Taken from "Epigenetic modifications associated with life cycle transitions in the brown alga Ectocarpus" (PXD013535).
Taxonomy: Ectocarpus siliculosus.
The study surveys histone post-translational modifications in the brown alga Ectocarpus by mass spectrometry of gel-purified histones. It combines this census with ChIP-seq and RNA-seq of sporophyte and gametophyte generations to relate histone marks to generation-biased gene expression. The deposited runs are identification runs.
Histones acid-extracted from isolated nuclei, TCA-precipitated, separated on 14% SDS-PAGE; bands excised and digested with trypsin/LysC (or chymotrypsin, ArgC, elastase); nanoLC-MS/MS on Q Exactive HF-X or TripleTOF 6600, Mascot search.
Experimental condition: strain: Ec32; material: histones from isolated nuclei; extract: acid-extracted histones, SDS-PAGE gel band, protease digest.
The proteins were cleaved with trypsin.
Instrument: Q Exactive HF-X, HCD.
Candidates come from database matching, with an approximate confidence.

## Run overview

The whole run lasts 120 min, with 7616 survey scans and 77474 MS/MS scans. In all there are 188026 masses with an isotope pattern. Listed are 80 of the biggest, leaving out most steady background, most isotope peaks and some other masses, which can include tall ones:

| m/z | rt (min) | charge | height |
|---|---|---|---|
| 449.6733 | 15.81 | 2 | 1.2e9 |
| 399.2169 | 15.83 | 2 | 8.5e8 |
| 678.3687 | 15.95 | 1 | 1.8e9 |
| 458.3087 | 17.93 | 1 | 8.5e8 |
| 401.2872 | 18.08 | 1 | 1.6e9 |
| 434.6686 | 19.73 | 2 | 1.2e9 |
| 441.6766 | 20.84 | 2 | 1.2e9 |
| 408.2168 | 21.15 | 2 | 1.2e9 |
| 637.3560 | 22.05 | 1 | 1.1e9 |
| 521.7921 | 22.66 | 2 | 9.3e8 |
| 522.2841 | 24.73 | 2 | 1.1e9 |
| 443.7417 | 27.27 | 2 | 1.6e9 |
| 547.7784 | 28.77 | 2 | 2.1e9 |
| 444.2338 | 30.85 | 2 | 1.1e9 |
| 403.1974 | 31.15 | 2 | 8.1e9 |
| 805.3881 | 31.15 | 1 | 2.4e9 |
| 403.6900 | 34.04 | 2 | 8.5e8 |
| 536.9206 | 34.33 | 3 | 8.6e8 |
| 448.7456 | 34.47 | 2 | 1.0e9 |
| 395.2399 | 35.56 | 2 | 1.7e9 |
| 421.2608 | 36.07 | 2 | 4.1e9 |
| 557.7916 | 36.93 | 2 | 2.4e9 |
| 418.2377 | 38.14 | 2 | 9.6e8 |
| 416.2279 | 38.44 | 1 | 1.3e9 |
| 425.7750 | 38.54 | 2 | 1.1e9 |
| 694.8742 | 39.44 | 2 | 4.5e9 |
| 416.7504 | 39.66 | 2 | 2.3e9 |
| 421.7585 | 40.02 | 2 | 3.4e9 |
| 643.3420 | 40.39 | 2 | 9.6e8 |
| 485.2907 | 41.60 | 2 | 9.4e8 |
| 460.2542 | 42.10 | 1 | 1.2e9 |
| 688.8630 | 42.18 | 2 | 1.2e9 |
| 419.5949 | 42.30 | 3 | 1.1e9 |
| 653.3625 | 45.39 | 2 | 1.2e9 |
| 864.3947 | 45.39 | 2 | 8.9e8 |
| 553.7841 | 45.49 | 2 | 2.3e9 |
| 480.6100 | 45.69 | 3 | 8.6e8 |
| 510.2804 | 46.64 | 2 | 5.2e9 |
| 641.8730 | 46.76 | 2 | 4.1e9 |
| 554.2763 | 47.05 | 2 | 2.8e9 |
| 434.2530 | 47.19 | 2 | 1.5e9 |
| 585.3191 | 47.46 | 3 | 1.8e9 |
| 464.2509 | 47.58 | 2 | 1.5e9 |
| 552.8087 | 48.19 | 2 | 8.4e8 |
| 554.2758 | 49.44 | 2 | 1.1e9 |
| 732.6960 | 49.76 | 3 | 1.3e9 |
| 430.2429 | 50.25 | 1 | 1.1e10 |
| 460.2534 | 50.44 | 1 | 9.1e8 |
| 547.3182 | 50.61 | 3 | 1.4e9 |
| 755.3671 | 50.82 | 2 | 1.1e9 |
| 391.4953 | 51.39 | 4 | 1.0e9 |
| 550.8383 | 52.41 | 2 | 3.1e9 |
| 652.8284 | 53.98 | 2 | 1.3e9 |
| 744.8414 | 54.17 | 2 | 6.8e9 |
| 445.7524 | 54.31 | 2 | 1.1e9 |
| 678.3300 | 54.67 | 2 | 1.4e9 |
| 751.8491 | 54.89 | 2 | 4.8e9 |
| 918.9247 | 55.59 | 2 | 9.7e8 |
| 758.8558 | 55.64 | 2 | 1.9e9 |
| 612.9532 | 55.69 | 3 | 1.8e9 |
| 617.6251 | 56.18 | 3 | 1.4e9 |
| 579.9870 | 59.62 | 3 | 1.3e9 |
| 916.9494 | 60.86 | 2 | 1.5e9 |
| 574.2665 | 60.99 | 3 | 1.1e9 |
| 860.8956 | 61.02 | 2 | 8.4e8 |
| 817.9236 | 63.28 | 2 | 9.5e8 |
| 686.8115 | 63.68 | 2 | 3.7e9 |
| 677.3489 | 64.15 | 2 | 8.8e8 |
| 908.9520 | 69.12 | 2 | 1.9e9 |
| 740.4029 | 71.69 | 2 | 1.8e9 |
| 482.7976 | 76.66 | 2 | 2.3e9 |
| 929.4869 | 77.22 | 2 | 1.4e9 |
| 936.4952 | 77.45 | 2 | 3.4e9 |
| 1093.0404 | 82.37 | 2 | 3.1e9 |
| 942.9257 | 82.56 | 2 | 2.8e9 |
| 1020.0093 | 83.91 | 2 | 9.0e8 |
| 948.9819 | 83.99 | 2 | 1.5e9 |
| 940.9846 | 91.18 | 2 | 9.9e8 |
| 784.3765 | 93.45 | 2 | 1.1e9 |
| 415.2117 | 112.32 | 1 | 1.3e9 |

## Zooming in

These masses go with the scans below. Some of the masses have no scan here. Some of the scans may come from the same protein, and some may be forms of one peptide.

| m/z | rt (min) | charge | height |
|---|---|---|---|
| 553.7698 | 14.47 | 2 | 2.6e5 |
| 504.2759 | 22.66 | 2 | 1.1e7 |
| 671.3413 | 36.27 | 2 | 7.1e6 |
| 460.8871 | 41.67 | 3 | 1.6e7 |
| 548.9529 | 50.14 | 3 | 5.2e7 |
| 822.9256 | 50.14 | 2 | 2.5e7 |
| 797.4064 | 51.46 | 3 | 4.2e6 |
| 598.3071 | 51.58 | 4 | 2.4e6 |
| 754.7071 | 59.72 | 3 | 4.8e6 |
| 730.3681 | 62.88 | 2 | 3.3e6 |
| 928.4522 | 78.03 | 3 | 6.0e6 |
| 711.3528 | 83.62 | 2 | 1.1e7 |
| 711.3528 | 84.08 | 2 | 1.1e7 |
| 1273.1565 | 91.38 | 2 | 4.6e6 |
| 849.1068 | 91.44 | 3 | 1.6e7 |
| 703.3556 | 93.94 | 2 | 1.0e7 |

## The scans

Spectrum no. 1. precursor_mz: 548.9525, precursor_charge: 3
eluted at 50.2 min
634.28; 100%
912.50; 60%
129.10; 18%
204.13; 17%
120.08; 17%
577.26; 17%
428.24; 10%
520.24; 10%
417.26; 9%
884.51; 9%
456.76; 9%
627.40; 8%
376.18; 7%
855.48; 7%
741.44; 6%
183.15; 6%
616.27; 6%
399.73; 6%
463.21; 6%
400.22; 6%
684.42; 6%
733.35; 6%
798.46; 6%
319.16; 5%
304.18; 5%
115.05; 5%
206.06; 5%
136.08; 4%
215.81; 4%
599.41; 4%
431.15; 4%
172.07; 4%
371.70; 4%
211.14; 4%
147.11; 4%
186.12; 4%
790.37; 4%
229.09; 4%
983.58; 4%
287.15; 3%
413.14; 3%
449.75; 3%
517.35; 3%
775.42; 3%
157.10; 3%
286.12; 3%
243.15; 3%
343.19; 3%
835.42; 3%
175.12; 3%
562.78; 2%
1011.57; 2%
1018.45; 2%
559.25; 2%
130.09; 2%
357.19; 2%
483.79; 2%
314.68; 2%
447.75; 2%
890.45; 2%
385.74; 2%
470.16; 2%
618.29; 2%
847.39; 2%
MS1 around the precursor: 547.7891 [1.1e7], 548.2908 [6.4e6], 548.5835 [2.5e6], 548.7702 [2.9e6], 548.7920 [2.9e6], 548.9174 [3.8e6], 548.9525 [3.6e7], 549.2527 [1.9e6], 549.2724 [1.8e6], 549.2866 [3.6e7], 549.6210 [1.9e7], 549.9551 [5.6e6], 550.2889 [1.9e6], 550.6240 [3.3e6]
Peaks accounted for: 147.11 is y(1) +K, 204.13 is y(2) +G, 319.16 is y(3) +D, 376.18 is y(4) +G, 463.21 is y(5) +S, 520.24 is y(6) +G, 577.26 is y(7) +G, 634.28 is y(8) +G, 733.35 is y(9) +V, 790.37 is y(10) +G, 847.39 is y(11) +G, 1018.45 is y(14) +GGG, 304.18 is b(2) +FR, 417.26 is b(3) +I, 627.40 is b(5) +PL, 684.42 is b(6) +G, 741.44 is b(7) +G, 798.46 is b(8) +G, 399.73 is b(8)^2+, 855.48 is b(9) +G, 428.24 is b(9)^2+, 912.50 is b(10) +G, 456.76 is b(10)^2+, 1011.57 is b(11) +V, 129.10 is y(1)-18, 130.09 is y(1)-17, 186.12 is y(2)-18, 559.25 is y(7)-18, 616.27 is y(8)-18, 287.15 is b(2)-17, 447.75 is b(10)-18^2+, 599.41 is a(5), 884.51 is a(10), 983.58 is a(11), 115.05 is int GG, 157.10 is int GV, 172.07 is int GGG, 183.15 is int IP-28, 211.14 is int IP, 229.09 is int GGGG, 120.08 is imm(F)
First choice: FRIPLGGGGGVGGGSGDGK
Conf.: 99%
Source protein: Small heat shock protein heat shock protein 20 (HSP20, D7FUU6)

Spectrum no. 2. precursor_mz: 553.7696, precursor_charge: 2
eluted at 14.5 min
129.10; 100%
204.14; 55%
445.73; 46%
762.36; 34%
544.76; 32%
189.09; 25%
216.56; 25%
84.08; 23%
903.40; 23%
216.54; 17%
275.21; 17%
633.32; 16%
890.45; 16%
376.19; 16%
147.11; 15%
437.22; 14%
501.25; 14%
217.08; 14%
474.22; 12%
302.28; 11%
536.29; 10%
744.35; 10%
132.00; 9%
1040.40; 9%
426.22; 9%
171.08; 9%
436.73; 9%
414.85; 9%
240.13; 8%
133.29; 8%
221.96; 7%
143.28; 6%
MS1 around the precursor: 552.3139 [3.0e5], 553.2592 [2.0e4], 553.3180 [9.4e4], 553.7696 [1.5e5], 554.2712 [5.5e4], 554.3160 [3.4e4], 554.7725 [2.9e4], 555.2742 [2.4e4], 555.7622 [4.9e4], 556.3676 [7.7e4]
Peaks accounted for: 147.11 is y(1) +K, 204.14 is y(2) +G, 376.19 is y(4) +GD, 633.32 is y(6) +EK, 762.36 is y(7) +E, 890.45 is y(8) +K, 445.73 is y(8)^2+, 217.08 is b(2) +SE, 474.22 is b(4) +KE, 903.40 is b(8), 129.10 is y(1)-18, 744.35 is y(7)-18, 436.73 is y(8)-18^2+, 437.22 is y(8)-17^2+, 501.25 is y(9)-18^2+, 189.09 is a(2), 544.76 is precursor-18^2+, 84.08 is imm(K-17)
First choice: SEKEEKGDGK
Conf.: 95%
Source protein: Small heat shock protein heat shock protein 20 (HSP20, D7FUU6)

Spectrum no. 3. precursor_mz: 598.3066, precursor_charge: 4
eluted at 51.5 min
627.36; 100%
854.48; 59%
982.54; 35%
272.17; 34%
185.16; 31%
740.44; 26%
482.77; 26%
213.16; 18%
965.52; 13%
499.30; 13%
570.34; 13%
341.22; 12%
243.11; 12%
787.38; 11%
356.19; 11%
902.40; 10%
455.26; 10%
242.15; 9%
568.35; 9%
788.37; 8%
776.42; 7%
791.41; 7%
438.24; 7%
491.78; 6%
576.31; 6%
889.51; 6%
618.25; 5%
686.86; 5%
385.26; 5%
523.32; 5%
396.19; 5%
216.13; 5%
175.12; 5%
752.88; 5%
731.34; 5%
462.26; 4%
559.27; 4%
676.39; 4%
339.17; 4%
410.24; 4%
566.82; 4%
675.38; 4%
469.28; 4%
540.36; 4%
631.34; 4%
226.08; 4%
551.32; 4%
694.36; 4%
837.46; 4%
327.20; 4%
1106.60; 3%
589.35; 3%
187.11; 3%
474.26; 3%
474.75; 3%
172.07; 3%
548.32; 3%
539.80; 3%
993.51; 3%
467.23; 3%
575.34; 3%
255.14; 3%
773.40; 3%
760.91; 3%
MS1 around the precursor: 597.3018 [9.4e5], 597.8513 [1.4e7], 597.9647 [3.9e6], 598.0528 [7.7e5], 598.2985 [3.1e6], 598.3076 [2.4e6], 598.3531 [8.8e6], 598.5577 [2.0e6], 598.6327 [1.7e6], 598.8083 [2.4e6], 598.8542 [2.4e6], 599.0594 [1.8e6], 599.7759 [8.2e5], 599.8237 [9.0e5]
Peaks accounted for: 576.31 is y(5), 675.38 is y(6) +V, 776.42 is y(7) +T, 889.51 is y(8) +L, 566.82 is y(11)^2+ +SGV, 631.34 is y(12)^2+ +E, 752.88 is y(14)^2+ +DQ, 559.27 is b(5), 787.38 is b(7) +ID, 686.86 is y(13)-17^2+
First choice: KEDVSIDVDQESGVLTVSGERK
Conf.: 90%
Source protein: Small heat shock protein heat shock protein 20 (HSP20, D7FUU6)
Probably mixed in: VLQNLGANIPR [z=2] - 175.12 is y(1), 213.16 is b(2), 272.17 is y(2), 341.22 is b(3), 385.26 is y(3), 455.26 is b(4), 499.30 is y(4), 568.35 is b(5), 570.34 is y(5), 627.36 is y(6), 740.44 is y(7), 854.48 is y(8), 982.54 is y(9)

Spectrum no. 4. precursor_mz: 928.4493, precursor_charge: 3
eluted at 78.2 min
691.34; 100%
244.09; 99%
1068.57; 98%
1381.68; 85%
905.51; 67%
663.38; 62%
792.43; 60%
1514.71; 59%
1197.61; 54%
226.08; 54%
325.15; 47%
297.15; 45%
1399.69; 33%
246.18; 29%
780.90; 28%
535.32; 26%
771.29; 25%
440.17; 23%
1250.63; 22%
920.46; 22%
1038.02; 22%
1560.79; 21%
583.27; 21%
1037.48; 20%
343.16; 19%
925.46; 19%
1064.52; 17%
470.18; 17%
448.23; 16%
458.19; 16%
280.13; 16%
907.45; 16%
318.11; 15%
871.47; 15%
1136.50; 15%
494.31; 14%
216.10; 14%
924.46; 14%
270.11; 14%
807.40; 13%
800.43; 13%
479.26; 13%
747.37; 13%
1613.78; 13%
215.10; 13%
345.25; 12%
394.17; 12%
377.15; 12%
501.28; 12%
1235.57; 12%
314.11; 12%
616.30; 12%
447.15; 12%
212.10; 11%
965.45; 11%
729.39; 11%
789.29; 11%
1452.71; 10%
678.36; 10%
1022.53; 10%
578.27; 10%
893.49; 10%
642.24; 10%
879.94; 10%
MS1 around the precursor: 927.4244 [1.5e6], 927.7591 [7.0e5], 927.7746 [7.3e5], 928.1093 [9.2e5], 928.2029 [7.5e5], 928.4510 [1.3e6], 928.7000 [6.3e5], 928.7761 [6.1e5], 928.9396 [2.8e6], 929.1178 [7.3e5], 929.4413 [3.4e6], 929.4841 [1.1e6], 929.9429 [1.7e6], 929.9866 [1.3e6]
Peaks accounted for: 448.23 is y(4), 747.37 is y(7) +ADL, 216.10 is y(4)-17^2+
First choice: SLGM(+15.99)SLDFHETKDGFELIADLPGM(+15.99)K
Conf.: 60%
Source protein: Small heat shock protein heat shock protein 20 (HSP20, D7FUU6), if the peptide is right

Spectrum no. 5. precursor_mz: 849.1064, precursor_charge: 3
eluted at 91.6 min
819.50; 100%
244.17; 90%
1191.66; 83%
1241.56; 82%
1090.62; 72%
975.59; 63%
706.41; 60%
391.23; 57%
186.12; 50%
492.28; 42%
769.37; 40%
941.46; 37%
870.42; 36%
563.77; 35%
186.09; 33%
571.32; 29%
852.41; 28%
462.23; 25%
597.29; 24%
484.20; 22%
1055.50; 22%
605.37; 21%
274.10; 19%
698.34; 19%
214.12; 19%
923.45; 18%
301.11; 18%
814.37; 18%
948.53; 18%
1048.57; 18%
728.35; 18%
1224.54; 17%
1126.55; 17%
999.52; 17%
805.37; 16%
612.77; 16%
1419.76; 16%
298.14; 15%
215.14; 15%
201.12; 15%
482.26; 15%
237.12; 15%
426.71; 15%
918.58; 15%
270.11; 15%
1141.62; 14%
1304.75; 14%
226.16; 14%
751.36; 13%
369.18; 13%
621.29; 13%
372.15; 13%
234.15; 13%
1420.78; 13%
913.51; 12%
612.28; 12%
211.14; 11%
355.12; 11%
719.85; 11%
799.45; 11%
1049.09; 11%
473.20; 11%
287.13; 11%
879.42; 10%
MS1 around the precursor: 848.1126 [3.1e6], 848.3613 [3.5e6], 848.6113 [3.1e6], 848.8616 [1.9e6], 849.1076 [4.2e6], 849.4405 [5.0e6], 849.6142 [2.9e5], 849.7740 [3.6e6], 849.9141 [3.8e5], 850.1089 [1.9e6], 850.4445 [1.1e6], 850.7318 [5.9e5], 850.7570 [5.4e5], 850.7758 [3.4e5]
Peaks accounted for: 244.17 is y(2) +PK, 391.23 is y(3) +F, 492.28 is y(4) +T, 605.37 is y(5) +I, 706.41 is y(6) +T, 819.50 is y(7) +L, 975.59 is y(9) +GV, 1090.62 is y(10) +D, 1191.66 is y(11) +T, 1304.75 is y(12) +L, 1419.76 is y(13) +D, 211.14 is b(2) +LP, 482.26 is b(5) +EAA, 597.29 is b(6) +D, 698.34 is b(7) +T, 769.37 is b(8) +A, 870.42 is b(9) +T, 941.46 is b(10) +A, 1055.50 is b(11) +N, 1126.55 is b(12) +A, 1241.56 is b(13) +D, 226.16 is y(2)-18, 751.36 is b(8)-18, 852.41 is b(9)-18, 923.45 is b(10)-18, 1224.54 is b(13)-17, 186.09 is int AN, 215.14 is int LT, 274.10 is int TDG, 287.13 is int TAN, 298.14 is int PEA, 301.11 is int NAD, 369.18 is int PEAA, 484.20 is int PEAAD
First choice: LPEAADTATANADLTDGVLTITFPK
Conf.: 70%
Close rivals: PLEAADTATANADLTDGVLTITFPK [30%]
Source protein: Small heat shock protein heat shock protein 20 (HSP20, D7FUU6), if the peptide is right

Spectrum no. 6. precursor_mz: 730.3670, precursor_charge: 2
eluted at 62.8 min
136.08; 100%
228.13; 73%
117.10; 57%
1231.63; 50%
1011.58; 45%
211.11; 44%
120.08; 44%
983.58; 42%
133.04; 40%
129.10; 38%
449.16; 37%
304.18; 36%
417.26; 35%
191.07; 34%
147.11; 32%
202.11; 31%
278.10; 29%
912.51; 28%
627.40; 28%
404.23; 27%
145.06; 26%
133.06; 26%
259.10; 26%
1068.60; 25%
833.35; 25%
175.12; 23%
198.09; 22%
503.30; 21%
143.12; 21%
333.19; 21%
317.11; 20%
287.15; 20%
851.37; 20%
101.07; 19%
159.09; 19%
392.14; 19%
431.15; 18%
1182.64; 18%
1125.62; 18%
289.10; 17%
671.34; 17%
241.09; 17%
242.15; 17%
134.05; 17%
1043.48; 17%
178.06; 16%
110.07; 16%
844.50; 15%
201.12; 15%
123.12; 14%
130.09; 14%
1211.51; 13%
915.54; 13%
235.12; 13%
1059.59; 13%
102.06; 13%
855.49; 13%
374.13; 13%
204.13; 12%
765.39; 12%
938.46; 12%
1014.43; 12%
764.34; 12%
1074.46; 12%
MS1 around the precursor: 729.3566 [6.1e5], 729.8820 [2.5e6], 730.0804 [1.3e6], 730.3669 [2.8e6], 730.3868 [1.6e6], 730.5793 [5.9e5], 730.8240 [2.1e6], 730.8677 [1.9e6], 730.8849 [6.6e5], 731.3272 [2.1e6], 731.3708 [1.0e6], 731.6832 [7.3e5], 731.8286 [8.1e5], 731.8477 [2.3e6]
Against scan 1, this peptide measures about 185.12 Da lighter. The peaks in common include scan 1's b(2), b(3), b(5), b(9), b(10) and b(11). Shifted by that mass: that scan's y(3) to 134.05 (y(1) here), y(4) to 191.07 (y(2) here), y(5) to 278.10 (y(3) here), y(7) to 392.14 (y(5) here), y(8) to 449.16 (y(6) here).
Peaks accounted for: 134.05 is y(1) +D, 191.07 is y(2) +G, 278.10 is y(3) +S, 392.14 is y(5) +GG, 449.16 is y(6) +G, 833.35 is y(12), 1043.48 is y(14) +PL, 304.18 is b(2) +FR, 417.26 is b(3) +I, 627.40 is b(5) +PL, 855.49 is b(9), 912.51 is b(10) +G, 1011.58 is b(11) +V, 1068.60 is b(12) +G, 1125.62 is b(13) +G, 1182.64 is b(14) +G, 317.11 is y(4)-18, 374.13 is y(5)-18, 431.15 is y(6)-18, 287.15 is b(2)-17, 983.58 is a(11), 228.13 is int LGG, 259.10 is int GGGS, 120.08 is imm(F)
First choice: FRIPLGGGGGVGGGSGD
Conf.: 99%
Source protein: Small heat shock protein heat shock protein 20 (HSP20, D7FUU6)

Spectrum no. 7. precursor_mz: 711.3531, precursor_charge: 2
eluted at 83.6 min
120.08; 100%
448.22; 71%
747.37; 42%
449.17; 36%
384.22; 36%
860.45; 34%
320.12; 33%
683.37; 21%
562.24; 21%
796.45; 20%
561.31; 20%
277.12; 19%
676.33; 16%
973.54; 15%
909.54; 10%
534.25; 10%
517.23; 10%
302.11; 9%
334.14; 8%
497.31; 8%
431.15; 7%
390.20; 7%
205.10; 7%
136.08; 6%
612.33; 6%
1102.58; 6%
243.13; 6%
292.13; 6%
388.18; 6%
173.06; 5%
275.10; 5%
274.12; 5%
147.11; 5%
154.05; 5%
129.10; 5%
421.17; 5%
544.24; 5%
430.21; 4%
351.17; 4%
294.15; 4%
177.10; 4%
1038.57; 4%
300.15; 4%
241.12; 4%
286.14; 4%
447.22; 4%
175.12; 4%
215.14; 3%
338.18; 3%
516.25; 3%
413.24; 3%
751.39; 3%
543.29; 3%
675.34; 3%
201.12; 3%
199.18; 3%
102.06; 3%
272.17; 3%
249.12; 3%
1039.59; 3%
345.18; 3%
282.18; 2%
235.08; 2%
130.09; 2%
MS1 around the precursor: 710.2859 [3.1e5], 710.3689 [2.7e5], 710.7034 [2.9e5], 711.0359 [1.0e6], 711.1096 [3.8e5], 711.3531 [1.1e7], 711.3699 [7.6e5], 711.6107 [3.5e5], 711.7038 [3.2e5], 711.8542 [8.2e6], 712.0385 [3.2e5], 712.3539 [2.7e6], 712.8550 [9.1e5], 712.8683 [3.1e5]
Peaks accounted for: 147.11 is y(1) +K, 294.15 is y(2) +M(+15.99), 351.17 is y(3) +G, 448.22 is y(4) +P, 561.31 is y(5) +L, 676.33 is y(6) +D, 747.37 is y(7) +A, 860.45 is y(8) +I, 973.54 is y(9) +L, 1102.58 is y(10) +E, 173.06 is b(2) +DG, 320.12 is b(3) +F, 449.17 is b(4) +E, 562.24 is b(5) +L, 675.34 is b(6) +I, 129.10 is y(1)-18, 130.09 is y(1)-17, 277.12 is y(2)-17, 334.14 is y(3)-17, 384.22 is y(4)-64, 430.21 is y(4)-18, 497.31 is y(5)-64, 612.33 is y(6)-64, 683.37 is y(7)-64, 796.45 is y(8)-64, 909.54 is y(9)-64, 302.11 is b(3)-18, 431.15 is b(4)-18, 544.24 is b(5)-18, 292.13 is a(3), 421.17 is a(4), 534.25 is a(5), 177.10 is int GF-28, 205.10 is int GF, 215.14 is int EL-28, 243.13 is int EL, 300.15 is int IAD, 390.20 is int FEL, 413.24 is int LIAD, 447.22 is int GFEL, 102.06 is imm(E), 120.08 is imm(F)
First choice: DGFELIADLPGM(+15.99)K
Conf.: 99%
Source protein: Small heat shock protein heat shock protein 20 (HSP20, D7FUU6)

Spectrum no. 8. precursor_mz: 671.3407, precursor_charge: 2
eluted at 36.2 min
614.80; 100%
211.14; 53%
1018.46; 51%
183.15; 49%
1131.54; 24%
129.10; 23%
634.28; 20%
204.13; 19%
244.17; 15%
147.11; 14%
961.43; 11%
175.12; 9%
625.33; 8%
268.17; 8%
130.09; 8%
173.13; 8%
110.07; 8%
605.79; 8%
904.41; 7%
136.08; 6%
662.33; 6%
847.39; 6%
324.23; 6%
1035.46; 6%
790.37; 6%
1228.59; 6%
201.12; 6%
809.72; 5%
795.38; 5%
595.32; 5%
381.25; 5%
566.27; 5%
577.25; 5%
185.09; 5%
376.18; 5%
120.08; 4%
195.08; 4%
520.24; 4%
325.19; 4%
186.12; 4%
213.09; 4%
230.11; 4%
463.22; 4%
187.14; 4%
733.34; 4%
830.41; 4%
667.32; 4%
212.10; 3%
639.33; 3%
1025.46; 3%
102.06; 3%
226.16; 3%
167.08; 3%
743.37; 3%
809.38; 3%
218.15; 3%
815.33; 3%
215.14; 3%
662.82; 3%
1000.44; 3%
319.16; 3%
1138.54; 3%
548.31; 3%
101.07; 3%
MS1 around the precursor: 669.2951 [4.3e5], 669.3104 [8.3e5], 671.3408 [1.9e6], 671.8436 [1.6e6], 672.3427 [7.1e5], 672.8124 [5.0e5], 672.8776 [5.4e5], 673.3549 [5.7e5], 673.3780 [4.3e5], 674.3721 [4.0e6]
Relative to scan 1, the neutral mass is about 303.17 Da lighter. Recurring here: scan 1's y(5), y(6), y(7), y(8), y(9), y(10), y(11) and y(14). Moved by the same mass: scan 1's b(5) to 324.23 (b(3) here), b(6) to 381.25 (b(4) here).
Peaks accounted for: 147.11 is y(1) +K, 204.13 is y(2) +G, 319.16 is y(3) +D, 376.18 is y(4) +G, 463.22 is y(5) +S, 520.24 is y(6) +G, 577.25 is y(7) +G, 634.28 is y(8) +G, 733.34 is y(9) +V, 790.37 is y(10) +G, 847.39 is y(11) +G, 904.41 is y(12) +G, 961.43 is y(13) +G, 1018.46 is y(14) +G, 1131.54 is y(15) +L, 566.27 is y(15)^2+, 1228.59 is y(16) +P, 614.80 is y(16)^2+, 211.14 is b(2) +IP, 324.23 is b(3) +L, 381.25 is b(4) +G, 129.10 is y(1)-18, 130.09 is y(1)-17, 186.12 is y(2)-18, 1000.44 is y(14)-18, 605.79 is y(16)-18^2+, 183.15 is a(2), 662.33 is precursor-18^2+, 662.82 is precursor-17^2+, 268.17 is int PLG, 325.19 is int PLGG
First choice: IPLGGGGGVGGGSGDGK
Conf.: 99%
Source protein: Small heat shock protein heat shock protein 20 (HSP20, D7FUU6)

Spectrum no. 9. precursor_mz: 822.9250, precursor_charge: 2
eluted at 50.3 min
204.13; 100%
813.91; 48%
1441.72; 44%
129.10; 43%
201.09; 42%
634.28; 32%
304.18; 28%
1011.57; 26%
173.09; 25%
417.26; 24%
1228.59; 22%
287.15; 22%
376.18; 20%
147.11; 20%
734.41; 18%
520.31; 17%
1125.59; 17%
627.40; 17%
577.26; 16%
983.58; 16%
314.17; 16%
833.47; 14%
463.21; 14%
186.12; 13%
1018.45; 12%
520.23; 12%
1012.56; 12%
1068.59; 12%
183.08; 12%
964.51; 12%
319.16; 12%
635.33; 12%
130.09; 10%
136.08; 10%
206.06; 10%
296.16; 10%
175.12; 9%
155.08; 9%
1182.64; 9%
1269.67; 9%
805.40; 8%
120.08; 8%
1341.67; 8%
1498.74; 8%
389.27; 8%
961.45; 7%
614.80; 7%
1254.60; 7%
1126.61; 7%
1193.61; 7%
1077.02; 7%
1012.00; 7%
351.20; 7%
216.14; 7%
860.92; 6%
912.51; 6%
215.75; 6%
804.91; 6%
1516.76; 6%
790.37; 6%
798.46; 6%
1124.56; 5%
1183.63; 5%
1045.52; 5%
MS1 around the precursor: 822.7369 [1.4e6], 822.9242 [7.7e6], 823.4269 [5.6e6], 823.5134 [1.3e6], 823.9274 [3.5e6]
The same neutral mass as scan 1, at another charge and at about the same time. The peaks in common include scan 1's y(3), y(4), y(5), y(6), y(7), y(8), y(10) and y(14).
Peaks accounted for: 147.11 is y(1) +K, 204.13 is y(2) +G, 319.16 is y(3) +D, 376.18 is y(4) +G, 463.21 is y(5) +S, 520.23 is y(6) +G, 577.26 is y(7) +G, 634.28 is y(8) +G, 790.37 is y(10) +GV, 1018.45 is y(14), 1228.59 is y(16) +PL, 614.80 is y(16)^2+, 1341.67 is y(17) +I, 304.18 is b(2) +FR, 417.26 is b(3) +I, 627.40 is b(5) +PL, 798.46 is b(8) +GGG, 912.51 is b(10) +GG, 1011.57 is b(11) +V, 1068.59 is b(12) +G, 1182.64 is b(14) +GG, 1269.67 is b(15) +S, 1441.72 is b(17) +GD, 1498.74 is b(18) +G, 129.10 is y(1)-18, 130.09 is y(1)-17, 186.12 is y(2)-18, 287.15 is b(2)-17, 389.27 is a(3), 983.58 is a(11), 813.91 is precursor-18^2+, 120.08 is imm(F)
First choice: FRIPLGGGGGVGGGSGDGK
Conf.: 99%
Source protein: Small heat shock protein heat shock protein 20 (HSP20, D7FUU6)
Probably mixed in: EALMTTVHAM(+15.99)TATQMVVDGTSKK [z=3] - 201.09 is b(2), 314.17 is b(3), 520.31 is y(5), 734.41 is y(7), 833.47 is y(8), 964.51 is y(9), 1193.61 is y(11)

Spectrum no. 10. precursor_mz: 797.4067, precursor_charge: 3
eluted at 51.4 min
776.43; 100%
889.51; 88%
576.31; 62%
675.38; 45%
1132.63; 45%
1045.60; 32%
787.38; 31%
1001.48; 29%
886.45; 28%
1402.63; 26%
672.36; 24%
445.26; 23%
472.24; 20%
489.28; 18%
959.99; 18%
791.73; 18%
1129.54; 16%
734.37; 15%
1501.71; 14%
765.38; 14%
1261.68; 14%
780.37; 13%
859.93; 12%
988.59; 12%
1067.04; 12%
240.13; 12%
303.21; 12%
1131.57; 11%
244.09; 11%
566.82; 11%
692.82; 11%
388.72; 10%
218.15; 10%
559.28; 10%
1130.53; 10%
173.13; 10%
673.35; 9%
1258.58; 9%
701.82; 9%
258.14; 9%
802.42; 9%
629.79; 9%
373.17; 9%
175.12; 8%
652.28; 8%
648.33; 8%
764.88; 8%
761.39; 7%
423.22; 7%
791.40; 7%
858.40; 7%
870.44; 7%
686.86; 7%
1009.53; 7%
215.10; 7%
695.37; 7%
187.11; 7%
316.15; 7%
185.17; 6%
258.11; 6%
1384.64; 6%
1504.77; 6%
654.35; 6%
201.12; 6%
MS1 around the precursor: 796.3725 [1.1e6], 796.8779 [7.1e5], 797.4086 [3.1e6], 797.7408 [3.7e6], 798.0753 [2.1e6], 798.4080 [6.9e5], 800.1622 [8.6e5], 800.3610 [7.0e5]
Same neutral mass as scan 3, in a different charge state and at about the same time. Shared peaks include scan 3's b(5), b(7), y(5), y(6), y(7), y(8) and y(11)^2+.
Peaks accounted for: 303.21 is y(2) +RK, 489.28 is y(4) +GE, 576.31 is y(5) +S, 675.38 is y(6) +V, 776.43 is y(7) +T, 388.72 is y(7)^2+, 889.51 is y(8) +L, 445.26 is y(8)^2+, 988.59 is y(9) +V, 1045.60 is y(10) +G, 1132.63 is y(11) +S, 566.82 is y(11)^2+, 1261.68 is y(12) +E, 695.37 is y(13)^2+ +Q, 1504.77 is y(14) +D, 802.42 is y(15)^2+ +V, 859.93 is y(16)^2+ +D, 959.99 is y(18)^2+ +SI, 1009.53 is y(19)^2+ +V, 1067.04 is y(20)^2+ +D, 1131.57 is y(21)^2+ +E, 258.14 is b(2) +KE, 373.17 is b(3) +D, 472.24 is b(4) +V, 559.28 is b(5) +S, 672.36 is b(6) +I, 787.38 is b(7) +D, 886.45 is b(8) +V, 1001.48 is b(9) +D, 1129.54 is b(10) +Q, 1258.58 is b(11) +E, 629.79 is b(11)^2+, 1402.63 is b(13) +SG, 701.82 is b(13)^2+, 1501.71 is b(14) +V, 686.86 is y(13)-17^2+, 240.13 is b(2)-18, 654.35 is b(6)-18, 1384.64 is b(13)-18, 692.82 is b(13)-18^2+, 791.40 is precursor-18^3+, 791.73 is precursor-17^3+, 173.13 is int SI-28, 187.11 is int VS, 201.12 is int SI, 215.10 is int DV, 244.09 is int DQ, 258.11 is int QE, 316.15 is int SID
First choice: KEDVSIDVDQESGVLTVSGERK
Conf.: 99%
Source protein: Small heat shock protein heat shock protein 20 (HSP20, D7FUU6)

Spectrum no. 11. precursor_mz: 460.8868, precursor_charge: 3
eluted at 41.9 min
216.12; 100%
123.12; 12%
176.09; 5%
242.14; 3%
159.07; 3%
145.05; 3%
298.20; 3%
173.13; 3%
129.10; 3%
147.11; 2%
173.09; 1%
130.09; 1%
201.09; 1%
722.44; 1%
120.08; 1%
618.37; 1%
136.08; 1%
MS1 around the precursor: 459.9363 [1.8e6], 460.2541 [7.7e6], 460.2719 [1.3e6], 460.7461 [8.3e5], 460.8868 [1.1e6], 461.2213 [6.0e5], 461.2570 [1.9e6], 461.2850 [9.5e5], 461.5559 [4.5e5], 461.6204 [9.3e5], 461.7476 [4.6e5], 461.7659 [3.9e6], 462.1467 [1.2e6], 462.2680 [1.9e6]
Peaks accounted for: 147.11 is y(1) +K, 129.10 is y(1)-18, 130.09 is y(1)-17, 173.13 is a(2), 120.08 is imm(F)
First choice: SLGM(+15.99)SLDFHETK
Conf.: 60%
Source protein: Small heat shock protein heat shock protein 20 (HSP20, D7FUU6), if the peptide is right

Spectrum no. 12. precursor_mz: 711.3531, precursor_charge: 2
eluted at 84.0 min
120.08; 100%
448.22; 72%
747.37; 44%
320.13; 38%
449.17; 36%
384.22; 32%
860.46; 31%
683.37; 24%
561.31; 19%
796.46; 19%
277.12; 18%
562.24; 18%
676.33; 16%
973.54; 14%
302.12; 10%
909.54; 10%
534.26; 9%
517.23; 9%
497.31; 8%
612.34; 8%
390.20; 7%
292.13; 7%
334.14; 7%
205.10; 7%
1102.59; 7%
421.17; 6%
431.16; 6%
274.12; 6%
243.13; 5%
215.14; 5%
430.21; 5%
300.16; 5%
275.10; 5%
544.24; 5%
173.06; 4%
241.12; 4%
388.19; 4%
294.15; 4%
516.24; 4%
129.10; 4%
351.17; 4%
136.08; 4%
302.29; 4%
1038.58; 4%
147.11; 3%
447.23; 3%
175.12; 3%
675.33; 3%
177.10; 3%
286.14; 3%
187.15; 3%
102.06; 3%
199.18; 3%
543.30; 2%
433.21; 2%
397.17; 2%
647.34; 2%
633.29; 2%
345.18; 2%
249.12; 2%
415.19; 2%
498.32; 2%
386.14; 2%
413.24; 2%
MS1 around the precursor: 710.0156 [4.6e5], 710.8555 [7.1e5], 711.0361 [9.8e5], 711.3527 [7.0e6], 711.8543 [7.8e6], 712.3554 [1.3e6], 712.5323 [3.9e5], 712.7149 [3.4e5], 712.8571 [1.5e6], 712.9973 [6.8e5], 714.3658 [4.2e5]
The same precursor as scan 7 and at about the same time. Shared peaks include scan 7's y(3), y(4), y(5), y(6), y(7), y(8), y(9) and y(10).
Peaks accounted for: 147.11 is y(1) +K, 294.15 is y(2) +M(+15.99), 351.17 is y(3) +G, 448.22 is y(4) +P, 561.31 is y(5) +L, 676.33 is y(6) +D, 747.37 is y(7) +A, 860.46 is y(8) +I, 973.54 is y(9) +L, 1102.59 is y(10) +E, 173.06 is b(2) +DG, 320.13 is b(3) +F, 449.17 is b(4) +E, 675.33 is b(6) +LI, 129.10 is y(1)-18, 277.12 is y(2)-17, 334.14 is y(3)-17, 384.22 is y(4)-64, 430.21 is y(4)-18, 497.31 is y(5)-64, 612.34 is y(6)-64, 683.37 is y(7)-64, 796.46 is y(8)-64, 909.54 is y(9)-64, 1038.58 is y(10)-64, 302.12 is b(3)-18, 431.16 is b(4)-18, 544.24 is b(5)-18, 292.13 is a(3), 421.17 is a(4), 647.34 is a(6), 177.10 is int GF-28, 205.10 is int GF, 215.14 is int EL-28, 243.13 is int EL, 300.16 is int IAD, 390.20 is int FEL, 447.23 is int GFEL, 102.06 is imm(E), 120.08 is imm(F)
First choice: DGFELIADLPGM(+15.99)K
Conf.: 99%
Source protein: Small heat shock protein heat shock protein 20 (HSP20, D7FUU6)

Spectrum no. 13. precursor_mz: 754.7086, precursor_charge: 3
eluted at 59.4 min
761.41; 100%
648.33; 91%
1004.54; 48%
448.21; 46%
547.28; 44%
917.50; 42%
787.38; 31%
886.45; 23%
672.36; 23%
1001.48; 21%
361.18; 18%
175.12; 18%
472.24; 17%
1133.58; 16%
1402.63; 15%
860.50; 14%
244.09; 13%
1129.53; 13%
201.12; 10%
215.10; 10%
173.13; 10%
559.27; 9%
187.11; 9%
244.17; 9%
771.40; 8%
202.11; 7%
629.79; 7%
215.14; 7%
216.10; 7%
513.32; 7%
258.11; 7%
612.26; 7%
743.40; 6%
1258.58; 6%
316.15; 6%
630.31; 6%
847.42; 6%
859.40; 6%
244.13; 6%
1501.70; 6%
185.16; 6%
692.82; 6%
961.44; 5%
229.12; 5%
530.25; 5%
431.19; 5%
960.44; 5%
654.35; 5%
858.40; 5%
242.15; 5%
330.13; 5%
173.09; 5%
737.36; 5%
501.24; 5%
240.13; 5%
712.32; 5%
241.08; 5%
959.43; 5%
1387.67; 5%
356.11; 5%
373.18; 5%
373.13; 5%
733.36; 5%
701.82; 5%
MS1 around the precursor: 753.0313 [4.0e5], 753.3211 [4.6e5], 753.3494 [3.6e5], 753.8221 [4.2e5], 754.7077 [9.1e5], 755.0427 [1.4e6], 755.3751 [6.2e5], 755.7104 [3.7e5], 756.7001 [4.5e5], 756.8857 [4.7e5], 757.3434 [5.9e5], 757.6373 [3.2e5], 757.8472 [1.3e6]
Relative to scan 3, the neutral mass is about 128.09 Da lighter. The peaks in common include that scan's b(5) and b(7). Moved by the same mass: that scan's y(5) to 448.21 (y(4) here), y(6) to 547.28 (y(5) here), y(7) to 648.33 (y(6) here), y(8) to 761.41 (y(7) here).
Peaks accounted for: 175.12 is y(1) +R, 361.18 is y(3) +GE, 448.21 is y(4) +S, 547.28 is y(5) +V, 648.33 is y(6) +T, 761.41 is y(7) +L, 917.50 is y(9) +GV, 1004.54 is y(10) +S, 1133.58 is y(11) +E, 472.24 is b(4), 559.27 is b(5) +S, 672.36 is b(6) +I, 787.38 is b(7) +D, 886.45 is b(8) +V, 1001.48 is b(9) +D, 501.24 is b(9)^2+, 1129.53 is b(10) +Q, 1258.58 is b(11) +E, 629.79 is b(11)^2+, 1402.63 is b(13) +SG, 701.82 is b(13)^2+, 1501.70 is b(14) +V, 431.19 is y(4)-17, 216.10 is y(4)-17^2+, 743.40 is y(7)-18, 240.13 is b(2)-18, 654.35 is b(6)-18, 692.82 is b(13)-18^2+, 173.13 is int SI-28, 187.11 is int VS, 201.12 is int SI, 215.10 is int DV, 215.14 is int LT, 229.12 is int ID, 244.09 is int DQ, 244.13 is int SGV, 258.11 is int QE, 316.15 is int SID, 330.13 is int DVD, 373.13 is int DQE
First choice: KEDVSIDVDQESGVLTVSGER
Conf.: 99%
Source protein: Small heat shock protein heat shock protein 20 (HSP20, D7FUU6)

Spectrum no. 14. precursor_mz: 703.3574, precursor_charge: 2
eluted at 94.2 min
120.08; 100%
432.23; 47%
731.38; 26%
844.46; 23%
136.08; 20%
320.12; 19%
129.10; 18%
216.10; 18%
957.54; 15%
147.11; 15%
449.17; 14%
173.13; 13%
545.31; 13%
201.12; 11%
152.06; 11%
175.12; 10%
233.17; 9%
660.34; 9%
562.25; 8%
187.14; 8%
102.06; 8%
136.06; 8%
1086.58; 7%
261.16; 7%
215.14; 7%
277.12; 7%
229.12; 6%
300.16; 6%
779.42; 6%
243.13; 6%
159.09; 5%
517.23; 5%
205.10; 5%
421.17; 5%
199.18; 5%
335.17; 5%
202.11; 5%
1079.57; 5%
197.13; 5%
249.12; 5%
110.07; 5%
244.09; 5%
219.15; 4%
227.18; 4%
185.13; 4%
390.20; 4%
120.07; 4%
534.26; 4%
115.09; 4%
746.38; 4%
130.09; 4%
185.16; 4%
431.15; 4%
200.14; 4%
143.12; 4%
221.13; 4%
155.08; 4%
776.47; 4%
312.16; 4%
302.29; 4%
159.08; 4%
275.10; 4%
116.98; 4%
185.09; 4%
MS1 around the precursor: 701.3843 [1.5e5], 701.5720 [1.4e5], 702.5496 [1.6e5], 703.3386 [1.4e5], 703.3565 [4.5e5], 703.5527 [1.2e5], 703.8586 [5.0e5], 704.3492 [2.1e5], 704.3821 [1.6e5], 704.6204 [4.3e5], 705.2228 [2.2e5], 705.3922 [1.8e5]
Compared with scan 7, the neutral mass is about 15.99 Da lighter. Shared peaks include that scan's b(3), b(4), b(5) and y(1). Shifted by that mass: that scan's y(3) to 335.17, y(4) to 432.23, y(5) to 545.31, y(6) to 660.34, y(7) to 731.38.
Peaks accounted for: 147.11 is y(1) +K, 335.17 is y(3) +GM, 432.23 is y(4) +P, 545.31 is y(5) +L, 660.34 is y(6) +D, 731.38 is y(7) +A, 844.46 is y(8) +I, 957.54 is y(9) +L, 1086.58 is y(10) +E, 320.12 is b(3) +DGF, 449.17 is b(4) +E, 562.25 is b(5) +L, 746.38 is b(7) +IA, 129.10 is y(1)-18, 130.09 is y(1)-17, 431.15 is b(4)-18, 421.17 is a(4), 534.26 is a(5), 155.08 is int PG, 185.13 is int IA, 199.18 is int LI-28, 201.12 is int DL-28, 205.10 is int GF, 215.14 is int EL-28, 227.18 is int LI, 229.12 is int DL, 243.13 is int EL, 249.12 is int FE-28, 277.12 is int FE, 300.16 is int IAD, 390.20 is int FEL, 102.06 is imm(E), 120.08 is imm(F)
First choice: DGFELIADLPGMK
Conf.: 99%
Source protein: Small heat shock protein heat shock protein 20 (HSP20, D7FUU6)

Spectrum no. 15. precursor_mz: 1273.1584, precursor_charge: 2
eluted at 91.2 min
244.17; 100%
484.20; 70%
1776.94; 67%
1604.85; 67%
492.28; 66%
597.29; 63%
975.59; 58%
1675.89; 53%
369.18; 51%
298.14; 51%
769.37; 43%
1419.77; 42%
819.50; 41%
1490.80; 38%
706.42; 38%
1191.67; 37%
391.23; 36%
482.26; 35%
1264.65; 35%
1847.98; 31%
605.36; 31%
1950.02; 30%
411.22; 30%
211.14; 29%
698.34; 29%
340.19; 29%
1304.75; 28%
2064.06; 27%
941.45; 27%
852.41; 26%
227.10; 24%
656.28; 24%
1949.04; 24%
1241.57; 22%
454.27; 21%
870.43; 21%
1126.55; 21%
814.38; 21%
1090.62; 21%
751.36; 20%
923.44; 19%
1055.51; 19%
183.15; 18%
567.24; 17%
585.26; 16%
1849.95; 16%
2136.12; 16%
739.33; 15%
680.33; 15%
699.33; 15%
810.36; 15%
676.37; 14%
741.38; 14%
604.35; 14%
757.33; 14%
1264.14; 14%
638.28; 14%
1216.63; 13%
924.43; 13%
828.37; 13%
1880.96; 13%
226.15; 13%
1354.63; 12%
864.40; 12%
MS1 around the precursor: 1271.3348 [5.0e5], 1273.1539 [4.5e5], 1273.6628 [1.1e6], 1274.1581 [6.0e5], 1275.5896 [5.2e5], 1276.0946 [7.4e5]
Peaks accounted for: 244.17 is y(2) +PK, 391.23 is y(3) +F, 492.28 is y(4) +T, 605.36 is y(5) +I, 706.42 is y(6) +T, 819.50 is y(7) +L, 975.59 is y(9) +GV, 1090.62 is y(10) +D, 1191.67 is y(11) +T, 1304.75 is y(12) +L, 1419.77 is y(13) +D, 1490.80 is y(14) +A, 1604.85 is y(15) +N, 1675.89 is y(16) +A, 1776.94 is y(17) +T, 1847.98 is y(18) +A, 1949.04 is y(19) +T, 2064.06 is y(20) +D, 1216.63 is y(24)^2+, 211.14 is b(2) +LP, 340.19 is b(3) +E, 411.22 is b(4) +A, 482.26 is b(5) +A, 597.29 is b(6) +D, 698.34 is b(7) +T, 769.37 is b(8) +A, 870.43 is b(9) +T, 941.45 is b(10) +A, 1055.51 is b(11) +N, 1126.55 is b(12) +A, 1241.57 is b(13) +D, 1354.63 is b(14) +L, 226.15 is y(2)-18, 680.33 is b(7)-18, 751.36 is b(8)-18, 852.41 is b(9)-18, 923.44 is b(10)-18, 183.15 is a(2), 741.38 is a(8), 1264.14 is precursor-18^2+, 1264.65 is precursor-17^2+, 227.10 is int PE, 298.14 is int PEA, 369.18 is int PEAA, 484.20 is int PEAAD
First choice: LPEAADTATANADLTDGVLTITFPK
Conf.: 99%
Source protein: Small heat shock protein heat shock protein 20 (HSP20, D7FUU6)

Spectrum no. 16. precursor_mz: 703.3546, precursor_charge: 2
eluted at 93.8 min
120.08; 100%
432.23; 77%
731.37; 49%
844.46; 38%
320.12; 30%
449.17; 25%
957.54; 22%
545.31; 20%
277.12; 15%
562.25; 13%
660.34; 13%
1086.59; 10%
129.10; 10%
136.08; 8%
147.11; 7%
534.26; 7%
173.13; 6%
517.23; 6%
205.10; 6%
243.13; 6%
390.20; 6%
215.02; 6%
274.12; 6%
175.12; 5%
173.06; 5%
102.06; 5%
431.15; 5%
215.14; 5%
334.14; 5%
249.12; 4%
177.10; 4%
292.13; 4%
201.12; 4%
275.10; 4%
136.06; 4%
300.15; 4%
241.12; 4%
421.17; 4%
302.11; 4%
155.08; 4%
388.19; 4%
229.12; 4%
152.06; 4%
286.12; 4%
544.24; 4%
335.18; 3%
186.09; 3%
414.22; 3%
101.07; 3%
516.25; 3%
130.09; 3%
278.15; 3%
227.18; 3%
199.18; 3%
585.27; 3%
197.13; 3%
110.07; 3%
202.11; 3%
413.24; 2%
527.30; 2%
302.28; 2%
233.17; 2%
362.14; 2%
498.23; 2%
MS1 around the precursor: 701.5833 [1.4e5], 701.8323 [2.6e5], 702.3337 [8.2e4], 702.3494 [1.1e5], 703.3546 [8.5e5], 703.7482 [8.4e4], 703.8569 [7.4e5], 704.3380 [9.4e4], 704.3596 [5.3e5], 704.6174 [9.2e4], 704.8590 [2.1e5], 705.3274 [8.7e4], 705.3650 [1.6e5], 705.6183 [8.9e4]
The same precursor as scan 14 and at about the same time. Recurring here: scan 14's y(3), y(4), y(5), y(6), y(7), y(8), y(9) and y(10).
Peaks accounted for: 147.11 is y(1) +K, 278.15 is y(2) +M, 335.18 is y(3) +G, 432.23 is y(4) +P, 545.31 is y(5) +L, 660.34 is y(6) +D, 731.37 is y(7) +A, 844.46 is y(8) +I, 957.54 is y(9) +L, 1086.59 is y(10) +E, 173.06 is b(2) +DG, 320.12 is b(3) +F, 449.17 is b(4) +E, 562.25 is b(5) +L, 129.10 is y(1)-18, 130.09 is y(1)-17, 414.22 is y(8)-17^2+, 302.11 is b(3)-18, 431.15 is b(4)-18, 544.24 is b(5)-18, 292.13 is a(3), 421.17 is a(4), 534.26 is a(5), 155.08 is int PG, 177.10 is int GF-28, 199.18 is int LI-28, 201.12 is int DL-28, 205.10 is int GF, 215.14 is int EL-28, 227.18 is int LI, 229.12 is int DL, 243.13 is int EL, 249.12 is int FE-28, 277.12 is int FE, 286.12 is int PGM, 300.15 is int IAD, 334.14 is int GFE, 390.20 is int FEL, 413.24 is int LIAD, 102.06 is imm(E), 120.08 is imm(F)
First choice: DGFELIADLPGMK
Conf.: 99%
Source protein: Small heat shock protein heat shock protein 20 (HSP20, D7FUU6)

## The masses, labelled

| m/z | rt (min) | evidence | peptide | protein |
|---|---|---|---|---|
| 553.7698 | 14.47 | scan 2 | SEKEEKGDGK | HSP20 |
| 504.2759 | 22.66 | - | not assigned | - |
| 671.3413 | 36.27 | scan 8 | IPLGGGGGVGGGSGDGK | HSP20 |
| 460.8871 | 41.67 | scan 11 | SLGM(+15.99)SLDFHETK (uncertain) | HSP20, if the peptide is right |
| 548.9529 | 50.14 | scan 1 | FRIPLGGGGGVGGGSGDGK | HSP20 |
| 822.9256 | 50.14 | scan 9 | FRIPLGGGGGVGGGSGDGK | HSP20 |
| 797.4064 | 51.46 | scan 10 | KEDVSIDVDQESGVLTVSGERK | HSP20 |
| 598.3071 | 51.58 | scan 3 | KEDVSIDVDQESGVLTVSGERK | HSP20 |
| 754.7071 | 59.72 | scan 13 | KEDVSIDVDQESGVLTVSGER | HSP20 |
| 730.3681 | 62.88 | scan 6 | FRIPLGGGGGVGGGSGD | HSP20 |
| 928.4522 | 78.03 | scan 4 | SLGM(+15.99)SLDFHETKDGFELIADLPGM(+15.99)K (uncertain) | HSP20, if the peptide is right |
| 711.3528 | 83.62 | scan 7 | DGFELIADLPGM(+15.99)K | HSP20 |
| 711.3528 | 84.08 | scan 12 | DGFELIADLPGM(+15.99)K | HSP20 |
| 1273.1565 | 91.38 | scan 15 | LPEAADTATANADLTDGVLTITFPK | HSP20 |
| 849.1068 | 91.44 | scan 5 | LPEAADTATANADLTDGVLTITFPK (uncertain) | HSP20, if the peptide is right |
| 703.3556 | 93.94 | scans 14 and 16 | DGFELIADLPGMK | HSP20 |

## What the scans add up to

- Scans 1, 2, 3, 6, 7, 8, 9, 10, 12, 13, 14, 15 and 16: 8 peptides of Small heat shock protein heat shock protein 20 (HSP20, D7FUU6). These scans cover residues 74-118, 140-164 and 173-191 of its 207 residues. Scans 4, 5 and 11 may belong here too.